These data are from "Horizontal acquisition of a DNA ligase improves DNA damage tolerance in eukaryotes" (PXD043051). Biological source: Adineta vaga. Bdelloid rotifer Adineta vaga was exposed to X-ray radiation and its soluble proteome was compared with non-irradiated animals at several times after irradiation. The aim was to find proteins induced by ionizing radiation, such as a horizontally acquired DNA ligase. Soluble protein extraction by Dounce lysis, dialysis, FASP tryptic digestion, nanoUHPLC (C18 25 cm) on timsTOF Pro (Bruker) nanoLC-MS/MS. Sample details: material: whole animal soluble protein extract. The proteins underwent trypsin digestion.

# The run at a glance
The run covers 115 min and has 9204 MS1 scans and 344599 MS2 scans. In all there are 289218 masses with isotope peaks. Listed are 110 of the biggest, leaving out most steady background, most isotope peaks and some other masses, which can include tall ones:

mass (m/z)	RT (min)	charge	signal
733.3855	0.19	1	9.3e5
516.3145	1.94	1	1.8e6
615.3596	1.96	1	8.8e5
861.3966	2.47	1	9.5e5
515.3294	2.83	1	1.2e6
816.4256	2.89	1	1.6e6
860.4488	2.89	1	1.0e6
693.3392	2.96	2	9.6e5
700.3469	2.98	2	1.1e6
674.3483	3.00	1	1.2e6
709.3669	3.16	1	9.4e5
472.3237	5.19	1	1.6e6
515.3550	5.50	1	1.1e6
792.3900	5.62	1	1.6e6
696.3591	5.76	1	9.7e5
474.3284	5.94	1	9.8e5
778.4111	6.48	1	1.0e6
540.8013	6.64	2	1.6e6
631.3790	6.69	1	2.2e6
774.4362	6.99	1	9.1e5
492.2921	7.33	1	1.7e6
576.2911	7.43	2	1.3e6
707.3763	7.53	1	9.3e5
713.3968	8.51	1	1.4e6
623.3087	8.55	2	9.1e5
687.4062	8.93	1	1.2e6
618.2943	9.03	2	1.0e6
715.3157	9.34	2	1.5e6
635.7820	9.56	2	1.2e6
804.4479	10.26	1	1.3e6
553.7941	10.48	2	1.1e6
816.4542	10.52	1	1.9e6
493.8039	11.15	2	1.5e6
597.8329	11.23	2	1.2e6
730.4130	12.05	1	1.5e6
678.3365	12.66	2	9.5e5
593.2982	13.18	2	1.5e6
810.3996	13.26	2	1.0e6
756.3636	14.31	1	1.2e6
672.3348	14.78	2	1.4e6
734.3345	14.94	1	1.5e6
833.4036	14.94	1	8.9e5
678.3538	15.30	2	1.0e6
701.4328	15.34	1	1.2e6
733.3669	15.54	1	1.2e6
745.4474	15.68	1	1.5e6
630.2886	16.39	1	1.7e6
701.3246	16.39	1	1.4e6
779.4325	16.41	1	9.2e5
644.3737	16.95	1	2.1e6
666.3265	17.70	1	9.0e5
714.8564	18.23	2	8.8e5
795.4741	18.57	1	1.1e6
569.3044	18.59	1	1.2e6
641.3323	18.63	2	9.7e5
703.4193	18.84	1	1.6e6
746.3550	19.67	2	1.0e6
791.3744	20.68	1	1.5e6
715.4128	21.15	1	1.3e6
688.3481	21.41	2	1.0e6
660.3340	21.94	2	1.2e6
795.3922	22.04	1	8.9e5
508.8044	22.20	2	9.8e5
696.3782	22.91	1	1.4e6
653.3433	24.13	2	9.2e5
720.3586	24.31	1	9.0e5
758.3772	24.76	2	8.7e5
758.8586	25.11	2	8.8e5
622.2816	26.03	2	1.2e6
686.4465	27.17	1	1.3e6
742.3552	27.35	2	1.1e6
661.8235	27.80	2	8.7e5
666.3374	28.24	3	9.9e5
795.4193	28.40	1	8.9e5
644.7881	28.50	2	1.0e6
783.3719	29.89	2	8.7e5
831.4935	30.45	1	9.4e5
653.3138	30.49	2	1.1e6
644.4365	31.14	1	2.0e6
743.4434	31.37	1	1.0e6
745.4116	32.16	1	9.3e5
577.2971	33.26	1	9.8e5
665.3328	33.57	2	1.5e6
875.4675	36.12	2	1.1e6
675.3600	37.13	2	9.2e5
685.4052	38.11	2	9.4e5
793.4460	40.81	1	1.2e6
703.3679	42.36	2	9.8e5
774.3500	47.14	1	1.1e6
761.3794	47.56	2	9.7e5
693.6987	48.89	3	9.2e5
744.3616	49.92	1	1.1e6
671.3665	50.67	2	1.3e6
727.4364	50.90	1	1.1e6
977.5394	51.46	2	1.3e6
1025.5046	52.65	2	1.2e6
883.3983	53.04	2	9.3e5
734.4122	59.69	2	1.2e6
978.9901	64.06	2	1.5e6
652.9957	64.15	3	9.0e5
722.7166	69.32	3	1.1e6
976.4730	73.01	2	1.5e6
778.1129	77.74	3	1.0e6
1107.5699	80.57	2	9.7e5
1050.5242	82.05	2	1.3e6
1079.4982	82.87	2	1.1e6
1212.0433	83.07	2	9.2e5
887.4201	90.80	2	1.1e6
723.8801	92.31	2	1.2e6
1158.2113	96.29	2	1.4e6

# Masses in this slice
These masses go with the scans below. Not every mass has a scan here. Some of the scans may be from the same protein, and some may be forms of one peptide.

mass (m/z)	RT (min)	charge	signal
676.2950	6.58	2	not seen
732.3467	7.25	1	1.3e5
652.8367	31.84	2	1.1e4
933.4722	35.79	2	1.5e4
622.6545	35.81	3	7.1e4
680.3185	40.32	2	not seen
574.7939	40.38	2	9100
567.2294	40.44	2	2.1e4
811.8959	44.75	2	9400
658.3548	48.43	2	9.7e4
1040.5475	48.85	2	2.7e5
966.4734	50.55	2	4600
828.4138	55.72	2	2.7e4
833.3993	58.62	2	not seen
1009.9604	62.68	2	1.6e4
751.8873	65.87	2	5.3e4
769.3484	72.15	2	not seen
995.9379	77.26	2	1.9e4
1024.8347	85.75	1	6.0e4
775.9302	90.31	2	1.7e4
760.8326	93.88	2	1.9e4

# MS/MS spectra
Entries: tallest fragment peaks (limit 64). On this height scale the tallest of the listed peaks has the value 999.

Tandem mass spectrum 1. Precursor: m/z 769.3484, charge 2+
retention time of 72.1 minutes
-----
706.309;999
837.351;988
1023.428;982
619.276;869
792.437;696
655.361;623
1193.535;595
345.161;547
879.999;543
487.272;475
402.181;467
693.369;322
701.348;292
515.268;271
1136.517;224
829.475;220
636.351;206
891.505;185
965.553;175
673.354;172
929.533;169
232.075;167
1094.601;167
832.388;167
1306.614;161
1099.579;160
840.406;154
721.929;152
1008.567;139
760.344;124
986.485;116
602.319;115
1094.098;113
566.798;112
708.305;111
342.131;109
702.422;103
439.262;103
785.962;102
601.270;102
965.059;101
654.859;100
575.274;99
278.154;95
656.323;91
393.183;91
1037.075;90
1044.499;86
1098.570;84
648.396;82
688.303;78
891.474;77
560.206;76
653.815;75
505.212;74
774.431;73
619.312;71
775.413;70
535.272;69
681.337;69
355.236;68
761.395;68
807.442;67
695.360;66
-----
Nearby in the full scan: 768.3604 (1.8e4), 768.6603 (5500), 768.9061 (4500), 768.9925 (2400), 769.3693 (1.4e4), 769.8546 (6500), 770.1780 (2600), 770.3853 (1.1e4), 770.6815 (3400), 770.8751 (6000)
Fragment ions: 232.08 is b2, 278.15 is y2, 342.13 is internal-PED, 345.16 is b3, 355.24 is internal-ALGL, 393.18 is y3, 402.18 is b4, 487.27 is a5, 515.27 is b5, 601.27 is y5-H2O, 619.28 is y5, 653.82 is y11++, 673.35 is a6, 688.30 is y6-H2O, 701.35 is b6, 706.31 is y6, 760.34 is precursor-H2O++, 832.39 is b7, 837.35 is y7, 1023.43 is y8, 1136.52 is y9, 1193.54 is y10, 1306.61 is y11
Shortlist: {"C(cam)ALGLWMSPEDMK": "99%"}
Source protein: phosphoenolpyruvate carboxykinase (GTP) (JYZ213_LOCUS43245, A0A815T3C9, Adineta steineri)
Likely also present: QGHSLIGVVNGSAVTSQFGQGNRPILLLSK (4+, m/z 770.18): 636.35 is b6, 693.37 is b7, 792.44 is b8, 891.51 is b9

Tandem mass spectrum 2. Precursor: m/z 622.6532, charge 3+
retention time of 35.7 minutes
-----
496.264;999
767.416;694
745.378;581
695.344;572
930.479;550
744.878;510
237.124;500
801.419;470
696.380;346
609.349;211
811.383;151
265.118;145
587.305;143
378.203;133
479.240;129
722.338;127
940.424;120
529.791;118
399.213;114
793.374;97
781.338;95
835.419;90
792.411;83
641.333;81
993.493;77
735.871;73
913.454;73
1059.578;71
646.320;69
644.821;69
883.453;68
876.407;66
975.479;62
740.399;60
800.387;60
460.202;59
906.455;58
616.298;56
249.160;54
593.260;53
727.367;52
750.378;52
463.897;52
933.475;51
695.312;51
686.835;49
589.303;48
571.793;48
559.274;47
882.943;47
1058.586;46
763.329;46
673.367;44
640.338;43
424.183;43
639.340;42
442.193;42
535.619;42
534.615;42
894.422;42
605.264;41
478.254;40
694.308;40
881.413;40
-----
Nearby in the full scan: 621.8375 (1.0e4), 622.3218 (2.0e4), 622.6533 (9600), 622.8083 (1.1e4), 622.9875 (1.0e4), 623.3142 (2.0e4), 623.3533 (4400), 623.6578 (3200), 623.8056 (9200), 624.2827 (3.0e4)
Fragment ions: 237.12 is a2, 265.12 is b2, 378.20 is b3, 399.21 is y3, 460.20 is internal-TDDK, 478.25 is y4-H2O, 479.24 is y4-NH3, 496.26 is y4, 529.79 is y9++, 534.62 is y14+++, 587.31 is y10++, 609.35 is y5, 644.82 is y11++, 686.84 is y12-NH3++, 695.34 is y12++, 696.38 is y6, 735.87 is y13-H2O++, 744.88 is y13++, 745.38 is y13++ isotope, 767.42 is y7, 792.41 is y14-H2O++, 801.42 is y14++, 882.94 is y15++, 883.45 is y15++ isotope, 913.45 is y8-NH3, 930.48 is y8, 933.48 is precursor++, 1058.59 is y9
Shortlist: {"TYIVTDDKYASLPHSR": "99%"}
Source protein: phosphoenolpyruvate carboxykinase (GTP) (JYZ213_LOCUS43245, A0A815T3C9, Adineta steineri)

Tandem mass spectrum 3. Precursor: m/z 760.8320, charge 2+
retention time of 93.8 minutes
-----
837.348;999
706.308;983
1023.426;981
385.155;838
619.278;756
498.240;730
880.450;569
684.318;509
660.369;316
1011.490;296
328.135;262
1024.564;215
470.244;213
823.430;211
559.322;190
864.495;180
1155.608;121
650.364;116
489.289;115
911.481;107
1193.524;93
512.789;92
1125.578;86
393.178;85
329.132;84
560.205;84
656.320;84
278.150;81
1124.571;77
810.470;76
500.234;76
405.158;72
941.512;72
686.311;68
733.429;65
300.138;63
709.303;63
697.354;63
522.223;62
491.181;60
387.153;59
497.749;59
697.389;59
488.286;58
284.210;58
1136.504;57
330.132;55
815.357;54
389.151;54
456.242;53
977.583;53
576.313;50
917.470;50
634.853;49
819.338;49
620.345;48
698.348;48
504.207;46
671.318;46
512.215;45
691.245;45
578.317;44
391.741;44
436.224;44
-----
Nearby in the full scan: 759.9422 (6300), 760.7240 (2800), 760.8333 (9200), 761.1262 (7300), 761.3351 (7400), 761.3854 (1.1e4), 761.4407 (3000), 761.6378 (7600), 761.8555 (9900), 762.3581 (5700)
Against scan 1, the neutral mass is about 17.03 Da lighter. Recurring here: that scan's y2, y3, y5, y6, y7, y8, y9 and y10. Shifted by that mass: that scan's b3 to 328.14, b4 to 385.16, b5 to 498.24, b6 to 684.32, b7 to 815.36.
Fragment ions: 278.15 is y2, 300.14 is a3, 328.14 is b3, 385.16 is b4, 393.18 is y3, 405.16 is internal-WMS, 470.24 is a5, 498.24 is b5, 504.21 is y4-H2O, 512.22 is y8++, 522.22 is y4, 619.28 is y5, 656.32 is a6, 684.32 is b6, 706.31 is y6, 815.36 is b7, 819.34 is y7-H2O, 837.35 is y7, 1023.43 is y8, 1136.50 is y9, 1193.52 is y10
Shortlist: {"C(pyrocam)ALGLWMSPEDMK": "70%"}
Source protein: phosphoenolpyruvate carboxykinase (GTP) (JYZ213_LOCUS43245, A0A815T3C9, Adineta steineri), if the peptide is right

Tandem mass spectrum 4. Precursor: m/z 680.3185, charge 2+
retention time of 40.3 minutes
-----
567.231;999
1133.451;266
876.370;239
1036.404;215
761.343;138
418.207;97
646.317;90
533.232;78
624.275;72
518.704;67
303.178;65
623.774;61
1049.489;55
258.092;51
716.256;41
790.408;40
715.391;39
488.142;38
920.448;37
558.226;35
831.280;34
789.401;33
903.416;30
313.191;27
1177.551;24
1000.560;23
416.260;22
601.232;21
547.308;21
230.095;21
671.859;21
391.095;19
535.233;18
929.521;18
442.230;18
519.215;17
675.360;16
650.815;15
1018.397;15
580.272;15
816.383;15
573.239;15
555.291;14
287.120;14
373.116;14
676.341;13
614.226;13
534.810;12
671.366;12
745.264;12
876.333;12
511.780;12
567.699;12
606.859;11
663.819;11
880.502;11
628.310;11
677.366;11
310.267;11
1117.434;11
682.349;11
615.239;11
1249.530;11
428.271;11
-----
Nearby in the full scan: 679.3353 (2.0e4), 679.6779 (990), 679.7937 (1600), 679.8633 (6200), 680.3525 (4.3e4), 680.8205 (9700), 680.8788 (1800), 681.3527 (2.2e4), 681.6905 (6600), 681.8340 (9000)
Fragment ions: 230.10 is internal-PC(cam)-CO, 258.09 is internal-PC(cam), 303.18 is y3, 373.12 is internal-PC(cam)D, 391.10 is internal-C(cam)DD, 418.21 is y4, 488.14 is internal-PC(cam)DD, 518.70 is y9++, 533.23 is y5, 558.23 is y10-H2O++, 567.23 is y10++, 601.23 is internal-PC(cam)DDL, 623.77 is y11++, 624.28 is y11++ isotope, 628.31 is y6-H2O, 646.32 is y6, 716.26 is internal-PC(cam)DDLD, 761.34 is y7, 876.37 is y8, 1018.40 is y9-H2O, 1036.40 is y9, 1133.45 is y10
Shortlist: {"ILPC(cam)DDLDDGAR": "99%"}
Source protein: Succinate--CoA ligase [ADP-forming] subunit beta, mitochondrial (EDS130_LOCUS8313, A0A813XL43, Adineta ricciae)

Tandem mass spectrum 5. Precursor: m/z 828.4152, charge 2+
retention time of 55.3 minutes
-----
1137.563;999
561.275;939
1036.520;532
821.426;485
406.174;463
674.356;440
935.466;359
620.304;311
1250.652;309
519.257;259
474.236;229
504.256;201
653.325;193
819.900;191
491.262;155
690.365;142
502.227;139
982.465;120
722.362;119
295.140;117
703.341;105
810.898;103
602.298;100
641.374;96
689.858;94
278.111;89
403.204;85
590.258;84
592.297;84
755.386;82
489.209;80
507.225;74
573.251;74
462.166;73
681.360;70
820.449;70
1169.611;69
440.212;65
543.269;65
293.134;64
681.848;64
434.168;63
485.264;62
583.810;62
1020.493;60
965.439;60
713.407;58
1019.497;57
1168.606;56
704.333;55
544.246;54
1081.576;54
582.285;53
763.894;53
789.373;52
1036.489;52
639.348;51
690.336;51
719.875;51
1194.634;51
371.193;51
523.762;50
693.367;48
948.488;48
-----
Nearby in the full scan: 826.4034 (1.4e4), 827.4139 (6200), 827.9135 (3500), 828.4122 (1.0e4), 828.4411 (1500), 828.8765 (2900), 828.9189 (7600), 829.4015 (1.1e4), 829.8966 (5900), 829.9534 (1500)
Fragment ions: 278.11 is b3, 403.20 is y3, 406.17 is b4, 491.26 is a5, 502.23 is b5-NH3, 504.26 is y4, 519.26 is b5, 543.27 is y5-H2O, 544.25 is y5-NH3, 561.28 is y5, 602.30 is b6-H2O, 620.30 is b6, 674.36 is y6, 689.86 is y12++, 690.37 is y12++ isotope, 703.34 is b7-H2O, 704.33 is b7-NH3, 819.90 is precursor-NH3++, 821.43 is y7, 935.47 is y8, 965.44 is b9-NH3, 982.47 is b9, 1019.50 is y9-NH3, 1020.49 is y9-NH3 isotope, 1036.52 is y9, 1137.56 is y10, 1250.65 is y11
Shortlist: {"GGYQITTNFLGTNNR": "99%"}
Source protein: Uncharacterized protein (EDS130_LOCUS6137, A0A816CHA1, Adineta ricciae)

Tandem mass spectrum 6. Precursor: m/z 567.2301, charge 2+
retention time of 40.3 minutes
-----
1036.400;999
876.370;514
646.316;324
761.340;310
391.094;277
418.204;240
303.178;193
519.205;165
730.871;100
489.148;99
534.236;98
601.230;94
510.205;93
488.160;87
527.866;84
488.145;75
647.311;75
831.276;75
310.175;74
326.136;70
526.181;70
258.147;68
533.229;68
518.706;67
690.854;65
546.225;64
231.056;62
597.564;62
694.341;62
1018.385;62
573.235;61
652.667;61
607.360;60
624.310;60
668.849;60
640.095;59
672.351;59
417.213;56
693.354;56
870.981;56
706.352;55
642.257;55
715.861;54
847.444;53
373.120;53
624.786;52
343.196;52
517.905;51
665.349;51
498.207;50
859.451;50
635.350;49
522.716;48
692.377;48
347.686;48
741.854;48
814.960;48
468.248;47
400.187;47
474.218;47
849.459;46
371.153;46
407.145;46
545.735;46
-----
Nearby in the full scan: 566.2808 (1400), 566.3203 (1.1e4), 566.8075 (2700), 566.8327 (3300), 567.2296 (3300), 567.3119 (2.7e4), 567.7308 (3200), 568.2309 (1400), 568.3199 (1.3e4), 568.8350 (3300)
Against scan 4, the neutral mass is about 226.18 Da lighter. Shared peaks include scan 4's y3, y4, y5, y6, y7, y8, y9 and y9++.
Fragment ions: 303.18 is y3, 373.12 is b3, 391.09 is internal-C(cam)DD, 418.20 is y4, 488.15 is b4, 518.71 is y9++, 533.23 is y5, 573.24 is a5, 601.23 is b5, 646.32 is y6, 761.34 is y7, 831.28 is b7, 876.37 is y8, 1018.39 is y9-H2O, 1036.40 is y9
Shortlist: {"PC(cam)DDLDDGAR": "99%"}
Source protein: Succinate--CoA ligase [ADP-forming] subunit beta, mitochondrial (EDS130_LOCUS8313, A0A813XL43, Adineta ricciae)

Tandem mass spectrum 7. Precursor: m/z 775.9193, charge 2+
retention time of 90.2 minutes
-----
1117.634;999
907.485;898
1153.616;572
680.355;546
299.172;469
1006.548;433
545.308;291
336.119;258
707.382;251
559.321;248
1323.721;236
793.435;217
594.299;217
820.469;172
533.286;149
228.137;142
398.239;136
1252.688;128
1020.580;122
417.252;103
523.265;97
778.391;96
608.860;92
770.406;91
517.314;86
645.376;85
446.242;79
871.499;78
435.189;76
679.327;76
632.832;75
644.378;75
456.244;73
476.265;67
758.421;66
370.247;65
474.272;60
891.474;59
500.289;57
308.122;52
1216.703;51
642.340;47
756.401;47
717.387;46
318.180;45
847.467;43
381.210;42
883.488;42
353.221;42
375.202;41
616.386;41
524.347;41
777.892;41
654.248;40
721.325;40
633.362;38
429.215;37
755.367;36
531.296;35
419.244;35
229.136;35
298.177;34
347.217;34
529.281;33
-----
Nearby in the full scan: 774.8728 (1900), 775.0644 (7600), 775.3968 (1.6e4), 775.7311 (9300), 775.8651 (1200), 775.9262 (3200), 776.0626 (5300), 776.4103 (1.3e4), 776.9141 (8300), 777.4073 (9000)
Fragment ions: 228.14 is b2, 299.17 is b3, 318.18 is internal-AVF, 370.25 is a4, 375.20 is internal-NIF, 381.21 is b4-NH3, 398.24 is b4, 417.25 is internal-AVFV, 419.24 is y3, 446.24 is internal-QAVF, 474.27 is internal-FVNI, 476.27 is y4, 517.31 is a5, 533.29 is y5, 545.31 is b5, 616.39 is a6, 644.38 is b6, 680.36 is y6, 758.42 is b7, 793.44 is y7, 871.50 is b8, 907.49 is y8, 1006.55 is y9, 1153.62 is y10, 1252.69 is y11, 1323.72 is y12
Shortlist: {"VQAVFVNIFGGIMR": "90%"}
Source protein: Succinate--CoA ligase [ADP-forming] subunit beta, mitochondrial (EDS130_LOCUS8313, A0A813XL43, Adineta ricciae)
Likely also present: DGYVPLSLIASFNR (2+, m/z 776.41): 336.12 is b3, 435.19 is b4, 523.27 is y4, 594.30 is y5, 707.38 is y6, 820.47 is y7, 1020.58 is y9, 1117.63 is y10, 1216.70 is y11

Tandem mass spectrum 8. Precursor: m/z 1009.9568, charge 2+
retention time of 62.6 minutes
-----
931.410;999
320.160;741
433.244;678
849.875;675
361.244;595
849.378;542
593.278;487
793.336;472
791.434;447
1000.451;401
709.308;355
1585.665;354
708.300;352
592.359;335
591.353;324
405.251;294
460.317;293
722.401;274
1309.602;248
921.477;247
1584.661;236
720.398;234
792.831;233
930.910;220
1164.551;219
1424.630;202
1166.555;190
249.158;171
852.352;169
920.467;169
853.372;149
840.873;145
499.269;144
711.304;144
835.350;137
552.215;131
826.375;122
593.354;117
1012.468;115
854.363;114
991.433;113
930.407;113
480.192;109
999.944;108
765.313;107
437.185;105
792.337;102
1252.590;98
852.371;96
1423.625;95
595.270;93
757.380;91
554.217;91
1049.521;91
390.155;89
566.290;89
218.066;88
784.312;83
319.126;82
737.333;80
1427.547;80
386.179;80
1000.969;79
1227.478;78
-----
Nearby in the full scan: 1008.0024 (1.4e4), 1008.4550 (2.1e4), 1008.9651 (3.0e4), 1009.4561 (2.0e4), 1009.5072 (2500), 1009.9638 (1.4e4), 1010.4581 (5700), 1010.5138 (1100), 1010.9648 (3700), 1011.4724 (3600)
Fragment ions: 320.16 is b3, 361.24 is y3, 405.25 is a4, 433.24 is b4, 437.19 is internal-YIC(cam), 460.32 is y4, 593.28 is b5, 708.30 is b6, 709.31 is b6 isotope, 765.31 is b7, 793.34 is y14++, 840.87 is y15-H2O++, 849.88 is y15++, 852.35 is b8, 931.41 is y16++, 1000.45 is precursor-H2O++, 1166.56 is y10, 1585.67 is y14
Shortlist: {"GVYIC(cam)DGSTEEAEM(ox)VTIK at M+1": "99%"}
Source protein: phosphoenolpyruvate carboxykinase (GTP) (JYZ213_LOCUS43245, A0A815T3C9, Adineta steineri)

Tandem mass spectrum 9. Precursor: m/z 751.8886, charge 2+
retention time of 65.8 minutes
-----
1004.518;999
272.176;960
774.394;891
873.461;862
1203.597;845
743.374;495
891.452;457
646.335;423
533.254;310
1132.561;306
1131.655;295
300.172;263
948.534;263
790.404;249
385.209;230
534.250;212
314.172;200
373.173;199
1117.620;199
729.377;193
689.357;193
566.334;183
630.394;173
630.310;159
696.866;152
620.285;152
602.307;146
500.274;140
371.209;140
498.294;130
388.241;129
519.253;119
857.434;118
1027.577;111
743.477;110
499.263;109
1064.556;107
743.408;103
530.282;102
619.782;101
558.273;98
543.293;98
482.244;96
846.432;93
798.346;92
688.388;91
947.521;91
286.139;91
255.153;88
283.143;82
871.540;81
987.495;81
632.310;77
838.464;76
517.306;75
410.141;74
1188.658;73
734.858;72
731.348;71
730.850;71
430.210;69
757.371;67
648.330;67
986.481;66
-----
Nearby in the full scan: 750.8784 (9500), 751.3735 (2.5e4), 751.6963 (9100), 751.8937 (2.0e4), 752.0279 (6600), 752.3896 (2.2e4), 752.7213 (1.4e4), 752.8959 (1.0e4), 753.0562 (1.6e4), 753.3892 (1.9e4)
Fragment ions: 272.18 is y2, 300.17 is b2, 371.21 is b3, 430.21 is internal-AQMV, 482.24 is b4-NH3, 499.26 is b4, 533.25 is y4, 558.27 is y9-NH3++, 602.31 is y10++, 630.31 is b5, 646.34 is y5, 729.38 is b6, 743.37 is precursor-NH3++, 757.37 is y6-NH3, 774.39 is y6, 857.43 is b7, 873.46 is y7, 986.48 is y8-H2O, 1004.52 is y8, 1132.56 is y9, 1203.60 is y10
Shortlist: {"WLAQMVQLC(cam)TPR": "99%"}
Source protein: phosphoenolpyruvate carboxykinase (GTP) (JYZ213_LOCUS43245, A0A815T3C9, Adineta steineri)

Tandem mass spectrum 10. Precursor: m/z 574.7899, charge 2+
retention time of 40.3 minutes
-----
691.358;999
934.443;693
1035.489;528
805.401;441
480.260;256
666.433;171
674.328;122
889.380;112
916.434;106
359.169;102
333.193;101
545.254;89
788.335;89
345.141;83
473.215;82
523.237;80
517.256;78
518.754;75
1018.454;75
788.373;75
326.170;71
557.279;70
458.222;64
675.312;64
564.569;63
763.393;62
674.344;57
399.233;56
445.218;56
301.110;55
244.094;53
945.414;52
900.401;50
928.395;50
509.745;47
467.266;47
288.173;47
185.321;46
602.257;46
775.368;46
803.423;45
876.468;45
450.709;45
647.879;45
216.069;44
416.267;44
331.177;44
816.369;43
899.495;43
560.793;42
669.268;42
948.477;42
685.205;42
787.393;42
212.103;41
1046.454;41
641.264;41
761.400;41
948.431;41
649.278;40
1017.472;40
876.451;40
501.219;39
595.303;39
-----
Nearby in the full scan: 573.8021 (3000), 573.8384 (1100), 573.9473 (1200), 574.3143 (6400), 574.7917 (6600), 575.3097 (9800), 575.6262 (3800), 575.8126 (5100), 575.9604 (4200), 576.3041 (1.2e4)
Fragment ions: 212.10 is internal-NP, 244.09 is internal-EN, 326.17 is b3-H2O, 333.19 is y2, 345.14 is internal-TEN, 359.17 is internal-PNF, 458.22 is b4, 473.22 is internal-NPNF, 480.26 is y3, 545.25 is internal-PNFW, 674.33 is y5-NH3, 691.36 is y5, 788.37 is y6-NH3, 805.40 is y6, 916.43 is y7-H2O, 934.44 is y7, 1017.47 is y8-H2O, 1018.45 is y8-NH3, 1035.49 is y8
Shortlist: {"ITENPNFWK": "99%"}
Source protein: Hikeshi-like domain-containing protein (JYZ213_LOCUS36475, A0A815GCJ8, Adineta steineri)

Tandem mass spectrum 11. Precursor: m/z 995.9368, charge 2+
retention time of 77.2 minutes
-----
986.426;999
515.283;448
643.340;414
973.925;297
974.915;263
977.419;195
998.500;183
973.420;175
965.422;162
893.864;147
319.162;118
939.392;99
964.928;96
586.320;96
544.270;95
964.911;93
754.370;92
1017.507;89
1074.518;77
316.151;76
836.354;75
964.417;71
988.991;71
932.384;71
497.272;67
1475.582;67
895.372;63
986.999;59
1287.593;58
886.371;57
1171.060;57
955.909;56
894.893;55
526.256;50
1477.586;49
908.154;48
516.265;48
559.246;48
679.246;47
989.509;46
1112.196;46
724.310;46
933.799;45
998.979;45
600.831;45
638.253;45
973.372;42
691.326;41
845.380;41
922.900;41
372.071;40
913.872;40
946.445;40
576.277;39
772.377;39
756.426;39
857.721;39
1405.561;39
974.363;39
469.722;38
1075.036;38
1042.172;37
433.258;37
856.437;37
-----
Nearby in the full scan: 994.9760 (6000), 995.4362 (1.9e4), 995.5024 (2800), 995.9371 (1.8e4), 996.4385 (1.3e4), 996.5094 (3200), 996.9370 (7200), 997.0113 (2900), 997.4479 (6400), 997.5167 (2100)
Fragment ions: nothing assigned
Shortlist: unknown

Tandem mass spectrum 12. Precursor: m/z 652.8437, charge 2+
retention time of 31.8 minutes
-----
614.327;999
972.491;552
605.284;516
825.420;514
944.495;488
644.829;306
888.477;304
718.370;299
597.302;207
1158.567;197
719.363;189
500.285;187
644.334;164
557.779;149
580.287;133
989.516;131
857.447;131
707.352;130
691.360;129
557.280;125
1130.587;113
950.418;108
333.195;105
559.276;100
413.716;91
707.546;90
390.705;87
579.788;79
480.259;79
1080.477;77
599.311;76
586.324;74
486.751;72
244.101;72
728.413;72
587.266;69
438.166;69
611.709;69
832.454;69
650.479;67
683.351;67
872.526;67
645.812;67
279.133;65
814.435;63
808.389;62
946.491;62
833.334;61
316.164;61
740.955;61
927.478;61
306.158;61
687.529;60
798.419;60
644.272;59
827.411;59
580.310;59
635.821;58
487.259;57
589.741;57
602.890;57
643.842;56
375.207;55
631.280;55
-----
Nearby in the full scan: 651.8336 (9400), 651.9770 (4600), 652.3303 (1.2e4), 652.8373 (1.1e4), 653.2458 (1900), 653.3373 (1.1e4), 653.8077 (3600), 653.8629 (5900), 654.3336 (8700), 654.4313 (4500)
Relative to scan 10, the neutral mass is about 156.11 Da heavier. Recurring here: scan 10's y2, y3 and y5. Shifted by that mass: scan 10's b4 to 614.33 (b5 here).
Fragment ions: 316.16 is y2-NH3, 333.20 is y2, 480.26 is y3, 486.75 is b8++, 500.29 is b4, 579.79 is b9++, 597.30 is b5-NH3, 614.33 is b5, 643.84 is precursor-H2O++, 644.33 is precursor-NH3++, 691.36 is y5, 808.39 is b7-NH3, 825.42 is b7, 944.50 is a8, 972.49 is b8, 1158.57 is b9
Shortlist: {"RITENPNFWK": "98%"}
Source protein: Hikeshi-like domain-containing protein (JYZ213_LOCUS36475, A0A815GCJ8, Adineta steineri)

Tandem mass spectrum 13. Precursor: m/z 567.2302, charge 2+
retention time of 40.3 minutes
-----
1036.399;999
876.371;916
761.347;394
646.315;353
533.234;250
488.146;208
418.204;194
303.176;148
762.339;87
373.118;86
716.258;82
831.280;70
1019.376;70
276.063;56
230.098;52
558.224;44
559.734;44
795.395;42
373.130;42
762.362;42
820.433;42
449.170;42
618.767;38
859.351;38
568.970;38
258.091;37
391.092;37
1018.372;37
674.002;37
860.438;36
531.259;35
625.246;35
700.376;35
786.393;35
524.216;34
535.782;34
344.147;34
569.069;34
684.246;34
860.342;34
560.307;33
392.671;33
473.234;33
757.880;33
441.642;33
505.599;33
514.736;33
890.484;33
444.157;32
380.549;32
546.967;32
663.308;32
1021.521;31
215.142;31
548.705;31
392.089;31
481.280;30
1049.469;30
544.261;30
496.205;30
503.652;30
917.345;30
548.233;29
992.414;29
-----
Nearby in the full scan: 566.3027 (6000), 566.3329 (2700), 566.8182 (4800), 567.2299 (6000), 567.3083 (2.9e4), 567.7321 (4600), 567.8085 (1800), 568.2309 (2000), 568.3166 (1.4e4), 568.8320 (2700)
Same precursor as scan 6 and at about the same time. The peaks in common include that scan's b7, y3, y4, y5, y6, y7, y8 and y9.
Fragment ions: 230.10 is a2, 258.09 is b2, 276.06 is internal-C(cam)D, 303.18 is y3, 344.15 is internal-DDL, 373.12 is b3, 391.09 is internal-C(cam)DD, 418.20 is y4, 488.15 is b4, 533.23 is y5, 558.22 is precursor-H2O++, 646.32 is y6, 716.26 is b6, 761.35 is y7, 831.28 is b7, 859.35 is y8-NH3, 876.37 is y8, 1019.38 is y9-NH3, 1036.40 is y9
Shortlist: {"PC(cam)DDLDDGAR": "99%"}
Source protein: Succinate--CoA ligase [ADP-forming] subunit beta, mitochondrial (EDS130_LOCUS8313, A0A813XL43, Adineta ricciae)

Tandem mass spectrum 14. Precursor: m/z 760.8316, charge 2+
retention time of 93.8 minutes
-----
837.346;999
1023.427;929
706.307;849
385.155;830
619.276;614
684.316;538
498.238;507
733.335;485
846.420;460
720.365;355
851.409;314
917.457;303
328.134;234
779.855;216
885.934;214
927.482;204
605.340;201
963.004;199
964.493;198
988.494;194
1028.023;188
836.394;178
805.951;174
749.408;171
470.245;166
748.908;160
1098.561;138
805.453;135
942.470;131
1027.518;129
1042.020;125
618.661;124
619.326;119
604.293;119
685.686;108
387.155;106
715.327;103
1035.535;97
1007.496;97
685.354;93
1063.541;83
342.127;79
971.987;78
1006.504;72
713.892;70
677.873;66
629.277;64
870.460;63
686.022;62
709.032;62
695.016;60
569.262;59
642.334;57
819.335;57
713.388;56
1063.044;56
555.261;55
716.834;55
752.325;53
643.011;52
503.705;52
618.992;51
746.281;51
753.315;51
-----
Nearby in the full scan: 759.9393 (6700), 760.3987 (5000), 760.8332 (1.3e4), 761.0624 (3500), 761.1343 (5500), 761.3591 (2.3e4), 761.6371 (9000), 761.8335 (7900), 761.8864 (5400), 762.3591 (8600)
Relative to scan 1, this peptide measures about 17.03 Da lighter. The peaks in common include scan 1's y5, y6, y7 and y8. Moved by the same mass: scan 1's b3 to 328.13, b4 to 385.16, b5 to 498.24, b6 to 684.32.
Fragment ions: 328.13 is b3, 342.13 is internal-PED, 385.16 is b4, 470.25 is a5, 498.24 is b5, 503.71 is y8-NH3++, 619.28 is y5, 684.32 is b6, 706.31 is y6, 752.33 is precursor-NH3++, 819.34 is y7-H2O, 837.35 is y7, 1023.43 is y8
Shortlist: {"C(pyrocam)ALGLWMSPEDMK": "70%"}
Source protein: phosphoenolpyruvate carboxykinase (GTP) (JYZ213_LOCUS43245, A0A815T3C9, Adineta steineri), if the peptide is right

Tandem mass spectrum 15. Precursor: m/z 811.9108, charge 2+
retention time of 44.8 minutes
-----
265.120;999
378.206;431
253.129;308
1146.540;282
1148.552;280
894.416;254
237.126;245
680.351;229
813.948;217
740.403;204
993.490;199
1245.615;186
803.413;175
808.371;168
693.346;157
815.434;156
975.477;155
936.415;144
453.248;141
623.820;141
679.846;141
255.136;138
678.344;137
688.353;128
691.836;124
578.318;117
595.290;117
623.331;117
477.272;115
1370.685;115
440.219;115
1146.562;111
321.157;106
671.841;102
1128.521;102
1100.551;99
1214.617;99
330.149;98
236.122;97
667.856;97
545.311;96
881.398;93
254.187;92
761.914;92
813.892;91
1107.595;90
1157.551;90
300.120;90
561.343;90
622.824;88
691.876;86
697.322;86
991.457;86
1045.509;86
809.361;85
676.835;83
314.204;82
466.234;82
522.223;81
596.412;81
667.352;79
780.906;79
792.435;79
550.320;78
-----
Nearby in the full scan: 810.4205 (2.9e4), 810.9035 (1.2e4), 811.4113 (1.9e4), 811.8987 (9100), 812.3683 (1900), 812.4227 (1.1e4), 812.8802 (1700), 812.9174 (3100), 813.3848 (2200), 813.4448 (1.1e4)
Against scan 2, this peptide measures about 243.13 Da lighter. Shared peaks include that scan's b2 and b3. Shifted by that mass, divided by the ion's charge: scan 2's y4 to 253.13 (y2 here), y6 to 453.25 (y4 here), y14++ to 679.85 (y12++ here).
Fragment ions: 237.13 is a2, 253.13 is y2, 265.12 is b2, 378.21 is b3, 453.25 is y4, 477.27 is b4, 522.22 is internal-DDKY, 550.32 is a5, 578.32 is b5, 676.84 is b12-H2O++, 679.85 is y12++, 680.35 is y12++ isotope, 693.35 is b6, 808.37 is b7, 815.43 is y7, 1045.51 is y9, 1128.52 is y10-H2O, 1146.54 is y10, 1245.62 is y11, 1370.69 is b12
Shortlist: {"TYIVTDDKYASLPH": "99%"}
Source protein: phosphoenolpyruvate carboxykinase (GTP) (JYZ213_LOCUS43245, A0A815T3C9, Adineta steineri)

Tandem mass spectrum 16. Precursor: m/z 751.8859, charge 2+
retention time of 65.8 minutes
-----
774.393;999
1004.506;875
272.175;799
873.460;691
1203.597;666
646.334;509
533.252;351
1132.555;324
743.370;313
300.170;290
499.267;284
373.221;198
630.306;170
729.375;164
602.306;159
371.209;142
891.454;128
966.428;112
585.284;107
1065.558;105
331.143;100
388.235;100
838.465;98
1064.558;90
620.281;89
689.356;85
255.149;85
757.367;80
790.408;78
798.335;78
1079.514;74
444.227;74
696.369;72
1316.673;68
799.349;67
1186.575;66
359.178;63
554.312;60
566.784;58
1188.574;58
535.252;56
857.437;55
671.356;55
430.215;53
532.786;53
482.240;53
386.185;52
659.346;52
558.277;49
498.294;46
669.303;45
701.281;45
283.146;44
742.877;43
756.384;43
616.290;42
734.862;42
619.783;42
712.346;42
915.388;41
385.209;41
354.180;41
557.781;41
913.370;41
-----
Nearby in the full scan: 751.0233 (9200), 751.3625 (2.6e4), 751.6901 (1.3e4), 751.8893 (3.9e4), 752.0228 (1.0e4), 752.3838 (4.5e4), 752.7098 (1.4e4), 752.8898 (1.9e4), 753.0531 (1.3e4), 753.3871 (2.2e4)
Same precursor as scan 9 and at about the same time. The peaks in common include that scan's y4, y5, y6, y7, y8, y9, y10 and y10++.
Fragment ions: 255.15 is y2-NH3, 272.18 is y2, 300.17 is b2, 331.14 is internal-AQM, 371.21 is b3, 373.22 is y3, 430.22 is internal-AQMV, 444.23 is internal-LAQM, 482.24 is b4-NH3, 499.27 is b4, 533.25 is y4, 557.78 is y9-H2O++, 558.28 is y9-NH3++, 566.78 is y9++, 602.31 is y10++, 630.31 is b5, 646.33 is y5, 712.35 is b6-NH3, 729.38 is b6, 742.88 is precursor-H2O++, 743.37 is precursor-NH3++, 756.38 is y6-H2O, 757.37 is y6-NH3, 774.39 is y6, 857.44 is b7, 873.46 is y7, 1004.51 is y8, 1132.56 is y9, 1186.58 is y10-NH3, 1203.60 is y10, 1316.67 is y11
Shortlist: {"WLAQMVQLC(cam)TPR": "99%"}
Source protein: phosphoenolpyruvate carboxykinase (GTP) (JYZ213_LOCUS43245, A0A815T3C9, Adineta steineri)

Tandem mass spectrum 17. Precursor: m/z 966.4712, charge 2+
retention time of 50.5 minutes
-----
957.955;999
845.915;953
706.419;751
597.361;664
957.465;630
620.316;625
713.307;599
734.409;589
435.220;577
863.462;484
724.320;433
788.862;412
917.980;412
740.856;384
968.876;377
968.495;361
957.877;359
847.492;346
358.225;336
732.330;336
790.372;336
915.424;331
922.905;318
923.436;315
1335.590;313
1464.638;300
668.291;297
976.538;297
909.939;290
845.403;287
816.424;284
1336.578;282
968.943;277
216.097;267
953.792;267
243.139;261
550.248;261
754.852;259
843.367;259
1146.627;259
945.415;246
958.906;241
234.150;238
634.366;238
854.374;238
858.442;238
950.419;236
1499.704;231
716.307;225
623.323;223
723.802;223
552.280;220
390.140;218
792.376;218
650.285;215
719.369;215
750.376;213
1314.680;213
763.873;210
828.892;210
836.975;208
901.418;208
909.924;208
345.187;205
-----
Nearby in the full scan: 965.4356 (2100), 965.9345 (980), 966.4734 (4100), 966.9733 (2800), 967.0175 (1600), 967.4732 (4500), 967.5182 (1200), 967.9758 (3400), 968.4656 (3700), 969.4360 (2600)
Fragment ions: nothing assigned
Shortlist: no peptide assigned

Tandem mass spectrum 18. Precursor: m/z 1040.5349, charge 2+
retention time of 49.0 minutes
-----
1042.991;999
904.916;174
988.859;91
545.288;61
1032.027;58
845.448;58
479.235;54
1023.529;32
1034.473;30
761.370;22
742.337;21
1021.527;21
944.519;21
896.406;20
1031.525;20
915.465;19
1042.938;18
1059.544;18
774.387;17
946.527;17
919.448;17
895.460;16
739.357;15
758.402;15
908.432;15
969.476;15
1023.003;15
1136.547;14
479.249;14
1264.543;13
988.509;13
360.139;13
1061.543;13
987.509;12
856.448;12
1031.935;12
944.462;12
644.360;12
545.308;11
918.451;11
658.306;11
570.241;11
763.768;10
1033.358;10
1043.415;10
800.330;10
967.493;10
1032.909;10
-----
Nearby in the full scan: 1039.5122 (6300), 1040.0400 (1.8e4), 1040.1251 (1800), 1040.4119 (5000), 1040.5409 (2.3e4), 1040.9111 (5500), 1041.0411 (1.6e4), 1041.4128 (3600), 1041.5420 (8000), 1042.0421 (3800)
Fragment ions: 479.24 is b5, 739.36 is b16++, 761.37 is b8, 845.45 is y10, 908.43 is b9, 915.47 is y20++, 944.52 is y11, 967.49 is b21++, 1021.53 is b10, 1031.53 is precursor-H2O++, 1032.03 is precursor-NH3++, 1059.54 is y12, 1136.55 is b11
Shortlist: {"LHGGNPANFLDVGGGASAAQVK": "90%"}
Source protein: Succinate--CoA ligase [ADP-forming] subunit beta, mitochondrial (EDS130_LOCUS8313, A0A813XL43, Adineta ricciae)

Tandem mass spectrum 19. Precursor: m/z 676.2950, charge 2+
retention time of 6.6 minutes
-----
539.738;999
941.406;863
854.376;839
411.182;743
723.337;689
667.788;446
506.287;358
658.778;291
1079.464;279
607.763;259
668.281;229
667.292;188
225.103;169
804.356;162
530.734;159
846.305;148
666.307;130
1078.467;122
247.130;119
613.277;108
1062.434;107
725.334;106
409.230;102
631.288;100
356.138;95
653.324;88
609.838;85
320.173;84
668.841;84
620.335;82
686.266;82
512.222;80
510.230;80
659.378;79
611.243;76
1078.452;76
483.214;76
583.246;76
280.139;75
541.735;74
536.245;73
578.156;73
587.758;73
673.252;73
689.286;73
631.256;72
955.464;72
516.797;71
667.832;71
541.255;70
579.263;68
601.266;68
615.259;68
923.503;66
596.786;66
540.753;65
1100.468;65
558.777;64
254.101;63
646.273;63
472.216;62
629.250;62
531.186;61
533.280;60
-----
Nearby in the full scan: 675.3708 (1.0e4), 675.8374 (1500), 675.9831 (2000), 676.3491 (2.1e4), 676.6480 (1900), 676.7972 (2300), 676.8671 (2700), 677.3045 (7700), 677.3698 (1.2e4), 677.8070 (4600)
Fragment ions: 356.14 is internal-HSM, 409.23 is y3, 411.18 is b3, 506.29 is y4, 530.73 is y9-H2O++, 539.74 is y9++, 587.76 is y10-NH3++, 611.24 is b5-H2O, 629.25 is b5, 666.31 is y5, 667.29 is precursor-H2O++, 667.79 is precursor-NH3++, 686.27 is b6, 723.34 is y6, 846.31 is b7, 854.38 is y7, 941.41 is y8, 1078.47 is y9
Shortlist: {"C(cam)LHSMGC(cam)PRPH": "99%"}
Source protein: phosphoenolpyruvate carboxykinase (GTP) (JYZ213_LOCUS43245, A0A815T3C9, Adineta steineri)

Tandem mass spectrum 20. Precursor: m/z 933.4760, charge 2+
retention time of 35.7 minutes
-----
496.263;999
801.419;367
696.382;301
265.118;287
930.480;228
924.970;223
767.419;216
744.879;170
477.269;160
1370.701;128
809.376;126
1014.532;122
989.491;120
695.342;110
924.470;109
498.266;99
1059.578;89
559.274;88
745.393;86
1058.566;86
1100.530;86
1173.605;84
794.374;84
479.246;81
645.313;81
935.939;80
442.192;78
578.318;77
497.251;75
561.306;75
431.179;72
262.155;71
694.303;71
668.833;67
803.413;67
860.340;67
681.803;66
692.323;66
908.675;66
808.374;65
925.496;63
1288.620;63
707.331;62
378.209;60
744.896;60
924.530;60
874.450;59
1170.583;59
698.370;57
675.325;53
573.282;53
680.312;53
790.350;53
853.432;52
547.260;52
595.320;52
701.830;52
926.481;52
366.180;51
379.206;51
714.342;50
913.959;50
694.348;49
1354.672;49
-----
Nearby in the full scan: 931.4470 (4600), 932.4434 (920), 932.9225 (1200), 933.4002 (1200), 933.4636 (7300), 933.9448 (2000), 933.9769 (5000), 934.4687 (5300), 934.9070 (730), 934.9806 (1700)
The same neutral mass as scan 2, in a different charge state and at about the same time. Recurring here: that scan's y4, y6, y7, y8, y9, y12++, y13++ and y14++.
Fragment ions: 262.16 is y2, 265.12 is b2, 378.21 is b3, 431.18 is internal-VTDD, 477.27 is b4, 496.26 is y4, 578.32 is b5, 675.33 is b6-H2O, 695.34 is y12++, 696.38 is y6, 744.88 is y13++, 767.42 is y7, 790.35 is b7-H2O, 801.42 is y14++, 808.37 is b7, 874.45 is y15-NH3++, 924.47 is precursor-H2O++, 924.97 is precursor-NH3++, 930.48 is y8, 1058.57 is y9, 1059.58 is y9 isotope, 1170.58 is b10, 1173.61 is y10, 1288.62 is y11, 1370.70 is b12
Shortlist: {"TYIVTDDKYASLPHSR": "99%"}
Source protein: phosphoenolpyruvate carboxykinase (GTP) (JYZ213_LOCUS43245, A0A815T3C9, Adineta steineri)

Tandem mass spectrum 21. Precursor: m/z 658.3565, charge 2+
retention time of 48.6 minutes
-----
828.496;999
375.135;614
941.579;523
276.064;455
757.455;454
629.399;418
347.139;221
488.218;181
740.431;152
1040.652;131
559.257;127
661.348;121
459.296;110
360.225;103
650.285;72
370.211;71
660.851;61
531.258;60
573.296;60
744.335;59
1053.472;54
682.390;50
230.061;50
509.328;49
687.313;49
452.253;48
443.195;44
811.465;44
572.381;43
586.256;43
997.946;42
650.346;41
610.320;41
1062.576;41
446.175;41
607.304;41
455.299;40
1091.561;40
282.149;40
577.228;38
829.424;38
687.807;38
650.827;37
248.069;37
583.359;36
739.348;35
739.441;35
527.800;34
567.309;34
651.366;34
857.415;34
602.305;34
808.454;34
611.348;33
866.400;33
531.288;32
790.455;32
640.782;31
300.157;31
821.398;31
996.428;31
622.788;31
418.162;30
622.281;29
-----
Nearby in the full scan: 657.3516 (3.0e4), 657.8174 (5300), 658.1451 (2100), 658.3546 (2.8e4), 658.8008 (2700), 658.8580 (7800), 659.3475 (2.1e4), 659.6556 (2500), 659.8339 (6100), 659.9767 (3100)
Fragment ions: 248.07 is a2, 276.06 is b2, 347.14 is a3, 360.23 is y4, 370.21 is internal-IAQG, 375.14 is b3, 459.30 is y5, 488.22 is b4, 531.26 is a5, 559.26 is b5, 572.38 is y6, 629.40 is y7, 687.31 is b6, 740.43 is y8-NH3, 744.34 is b7, 757.46 is y8, 811.47 is y9-NH3, 828.50 is y9, 829.42 is a8, 857.42 is b8, 941.58 is y10, 1040.65 is y11
Shortlist: {"C(cam)DVIAQGIVAAAK": "99%"}
Source protein: Succinate--CoA ligase [ADP-forming] subunit beta, mitochondrial (EDS130_LOCUS8313, A0A813XL43, Adineta ricciae)

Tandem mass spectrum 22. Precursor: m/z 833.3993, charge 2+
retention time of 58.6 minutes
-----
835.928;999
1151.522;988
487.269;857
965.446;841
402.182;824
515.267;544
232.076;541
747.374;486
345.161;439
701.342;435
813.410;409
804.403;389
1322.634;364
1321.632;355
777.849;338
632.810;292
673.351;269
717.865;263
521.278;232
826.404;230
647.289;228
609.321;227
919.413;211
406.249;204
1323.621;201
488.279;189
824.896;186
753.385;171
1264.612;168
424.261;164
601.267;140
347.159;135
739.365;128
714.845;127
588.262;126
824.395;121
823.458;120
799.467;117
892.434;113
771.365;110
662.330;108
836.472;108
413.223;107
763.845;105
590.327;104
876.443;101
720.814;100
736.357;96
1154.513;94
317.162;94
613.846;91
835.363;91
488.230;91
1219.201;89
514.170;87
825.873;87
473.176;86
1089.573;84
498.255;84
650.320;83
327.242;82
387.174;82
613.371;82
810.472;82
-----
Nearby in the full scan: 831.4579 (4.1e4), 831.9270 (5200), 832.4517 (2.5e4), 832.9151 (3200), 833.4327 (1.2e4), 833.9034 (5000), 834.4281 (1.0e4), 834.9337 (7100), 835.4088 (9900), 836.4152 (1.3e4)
Compared with scan 1, the neutral mass is about 128.10 Da heavier. The peaks in common include that scan's b2, b3, b4, b5 and b6. Moved by the same mass: that scan's y2 to 406.25 (y3 here), y3 to 521.28 (y4 here), y5 to 747.37 (y6 here), y7 to 965.45 (y8 here), y8 to 1151.52 (y9 here).
Fragment ions: 232.08 is b2, 317.16 is a3, 345.16 is b3, 402.18 is b4, 406.25 is y3, 487.27 is a5, 515.27 is b5, 521.28 is y4, 601.27 is internal-PEDMK, 632.81 is y10++, 650.32 is y5, 673.35 is a6, 701.34 is b6, 717.87 is y12++, 747.37 is y6, 753.39 is y13++, 824.40 is precursor-H2O++, 824.90 is precursor-H2O++ isotope, 919.41 is b8, 965.45 is y8, 1151.52 is y9, 1264.61 is y10, 1321.63 is y11, 1322.63 is y11 isotope
Shortlist: {"C(cam)ALGLWMSPEDMKK": "99%"}
Source protein: phosphoenolpyruvate carboxykinase (GTP) (JYZ213_LOCUS43245, A0A815T3C9, Adineta steineri)

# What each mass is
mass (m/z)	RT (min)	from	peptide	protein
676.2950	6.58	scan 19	C(cam)LHSMGC(cam)PRPH	phosphoenolpyruvate carboxykinase (GTP) (A0A815T3C9)
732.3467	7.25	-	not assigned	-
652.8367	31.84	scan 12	RITENPNFWK	Hikeshi-like domain-containing protein (A0A815GCJ8)
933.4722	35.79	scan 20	TYIVTDDKYASLPHSR	phosphoenolpyruvate carboxykinase (GTP) (A0A815T3C9)
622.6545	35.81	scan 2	TYIVTDDKYASLPHSR	phosphoenolpyruvate carboxykinase (GTP) (A0A815T3C9)
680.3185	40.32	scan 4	ILPC(cam)DDLDDGAR	Succinate--CoA ligase [ADP-forming] subunit beta, mitochondrial (A0A813XL43)
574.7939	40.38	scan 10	ITENPNFWK	Hikeshi-like domain-containing protein (A0A815GCJ8)
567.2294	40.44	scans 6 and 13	PC(cam)DDLDDGAR	Succinate--CoA ligase [ADP-forming] subunit beta, mitochondrial (A0A813XL43)
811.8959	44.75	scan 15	TYIVTDDKYASLPH	phosphoenolpyruvate carboxykinase (GTP) (A0A815T3C9)
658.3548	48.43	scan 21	C(cam)DVIAQGIVAAAK	Succinate--CoA ligase [ADP-forming] subunit beta, mitochondrial (A0A813XL43)
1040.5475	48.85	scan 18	LHGGNPANFLDVGGGASAAQVK	Succinate--CoA ligase [ADP-forming] subunit beta, mitochondrial (A0A813XL43)
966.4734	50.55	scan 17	not assigned	-
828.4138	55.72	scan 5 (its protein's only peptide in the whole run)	GGYQITTNFLGTNNR	Uncharacterized protein (A0A816CHA1) (rests on one peptide)
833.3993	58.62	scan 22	C(cam)ALGLWMSPEDMKK	phosphoenolpyruvate carboxykinase (GTP) (A0A815T3C9)
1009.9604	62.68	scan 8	GVYIC(cam)DGSTEEAEM(ox)VTIK at M+1	phosphoenolpyruvate carboxykinase (GTP) (A0A815T3C9)
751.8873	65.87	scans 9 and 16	WLAQMVQLC(cam)TPR	phosphoenolpyruvate carboxykinase (GTP) (A0A815T3C9)
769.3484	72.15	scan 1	C(cam)ALGLWMSPEDMK	phosphoenolpyruvate carboxykinase (GTP) (A0A815T3C9)
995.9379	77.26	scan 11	not assigned	-
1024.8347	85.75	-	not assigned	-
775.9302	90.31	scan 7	VQAVFVNIFGGIMR	Succinate--CoA ligase [ADP-forming] subunit beta, mitochondrial (A0A813XL43)
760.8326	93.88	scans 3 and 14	C(pyrocam)ALGLWMSPEDMK (uncertain)	phosphoenolpyruvate carboxykinase (GTP) (A0A815T3C9), if the peptide is right

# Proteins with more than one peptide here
- Scans 1, 2, 8, 9, 15, 16, 19, 20 and 22: 7 peptides of phosphoenolpyruvate carboxykinase (GTP) (JYZ213_LOCUS43245, A0A815T3C9, Adineta steineri). These scans cover residues 39-68, 101-116, 121-134 and 203-213 of its 662 residues. Scans 3 and 14 may belong here too.
- Scans 4, 6, 7, 13, 18 and 21: 5 peptides of Succinate--CoA ligase [ADP-forming] subunit beta, mitochondrial (EDS130_LOCUS8313, A0A813XL43, Adineta ricciae). These scans cover residues 313-334, 346-372 and 403-414 of its 439 residues.
- Scans 10 and 12: 2 peptides of Hikeshi-like domain-containing protein (JYZ213_LOCUS36475, A0A815GCJ8, Adineta steineri). These scans cover residues 187-196 of its 199 residues.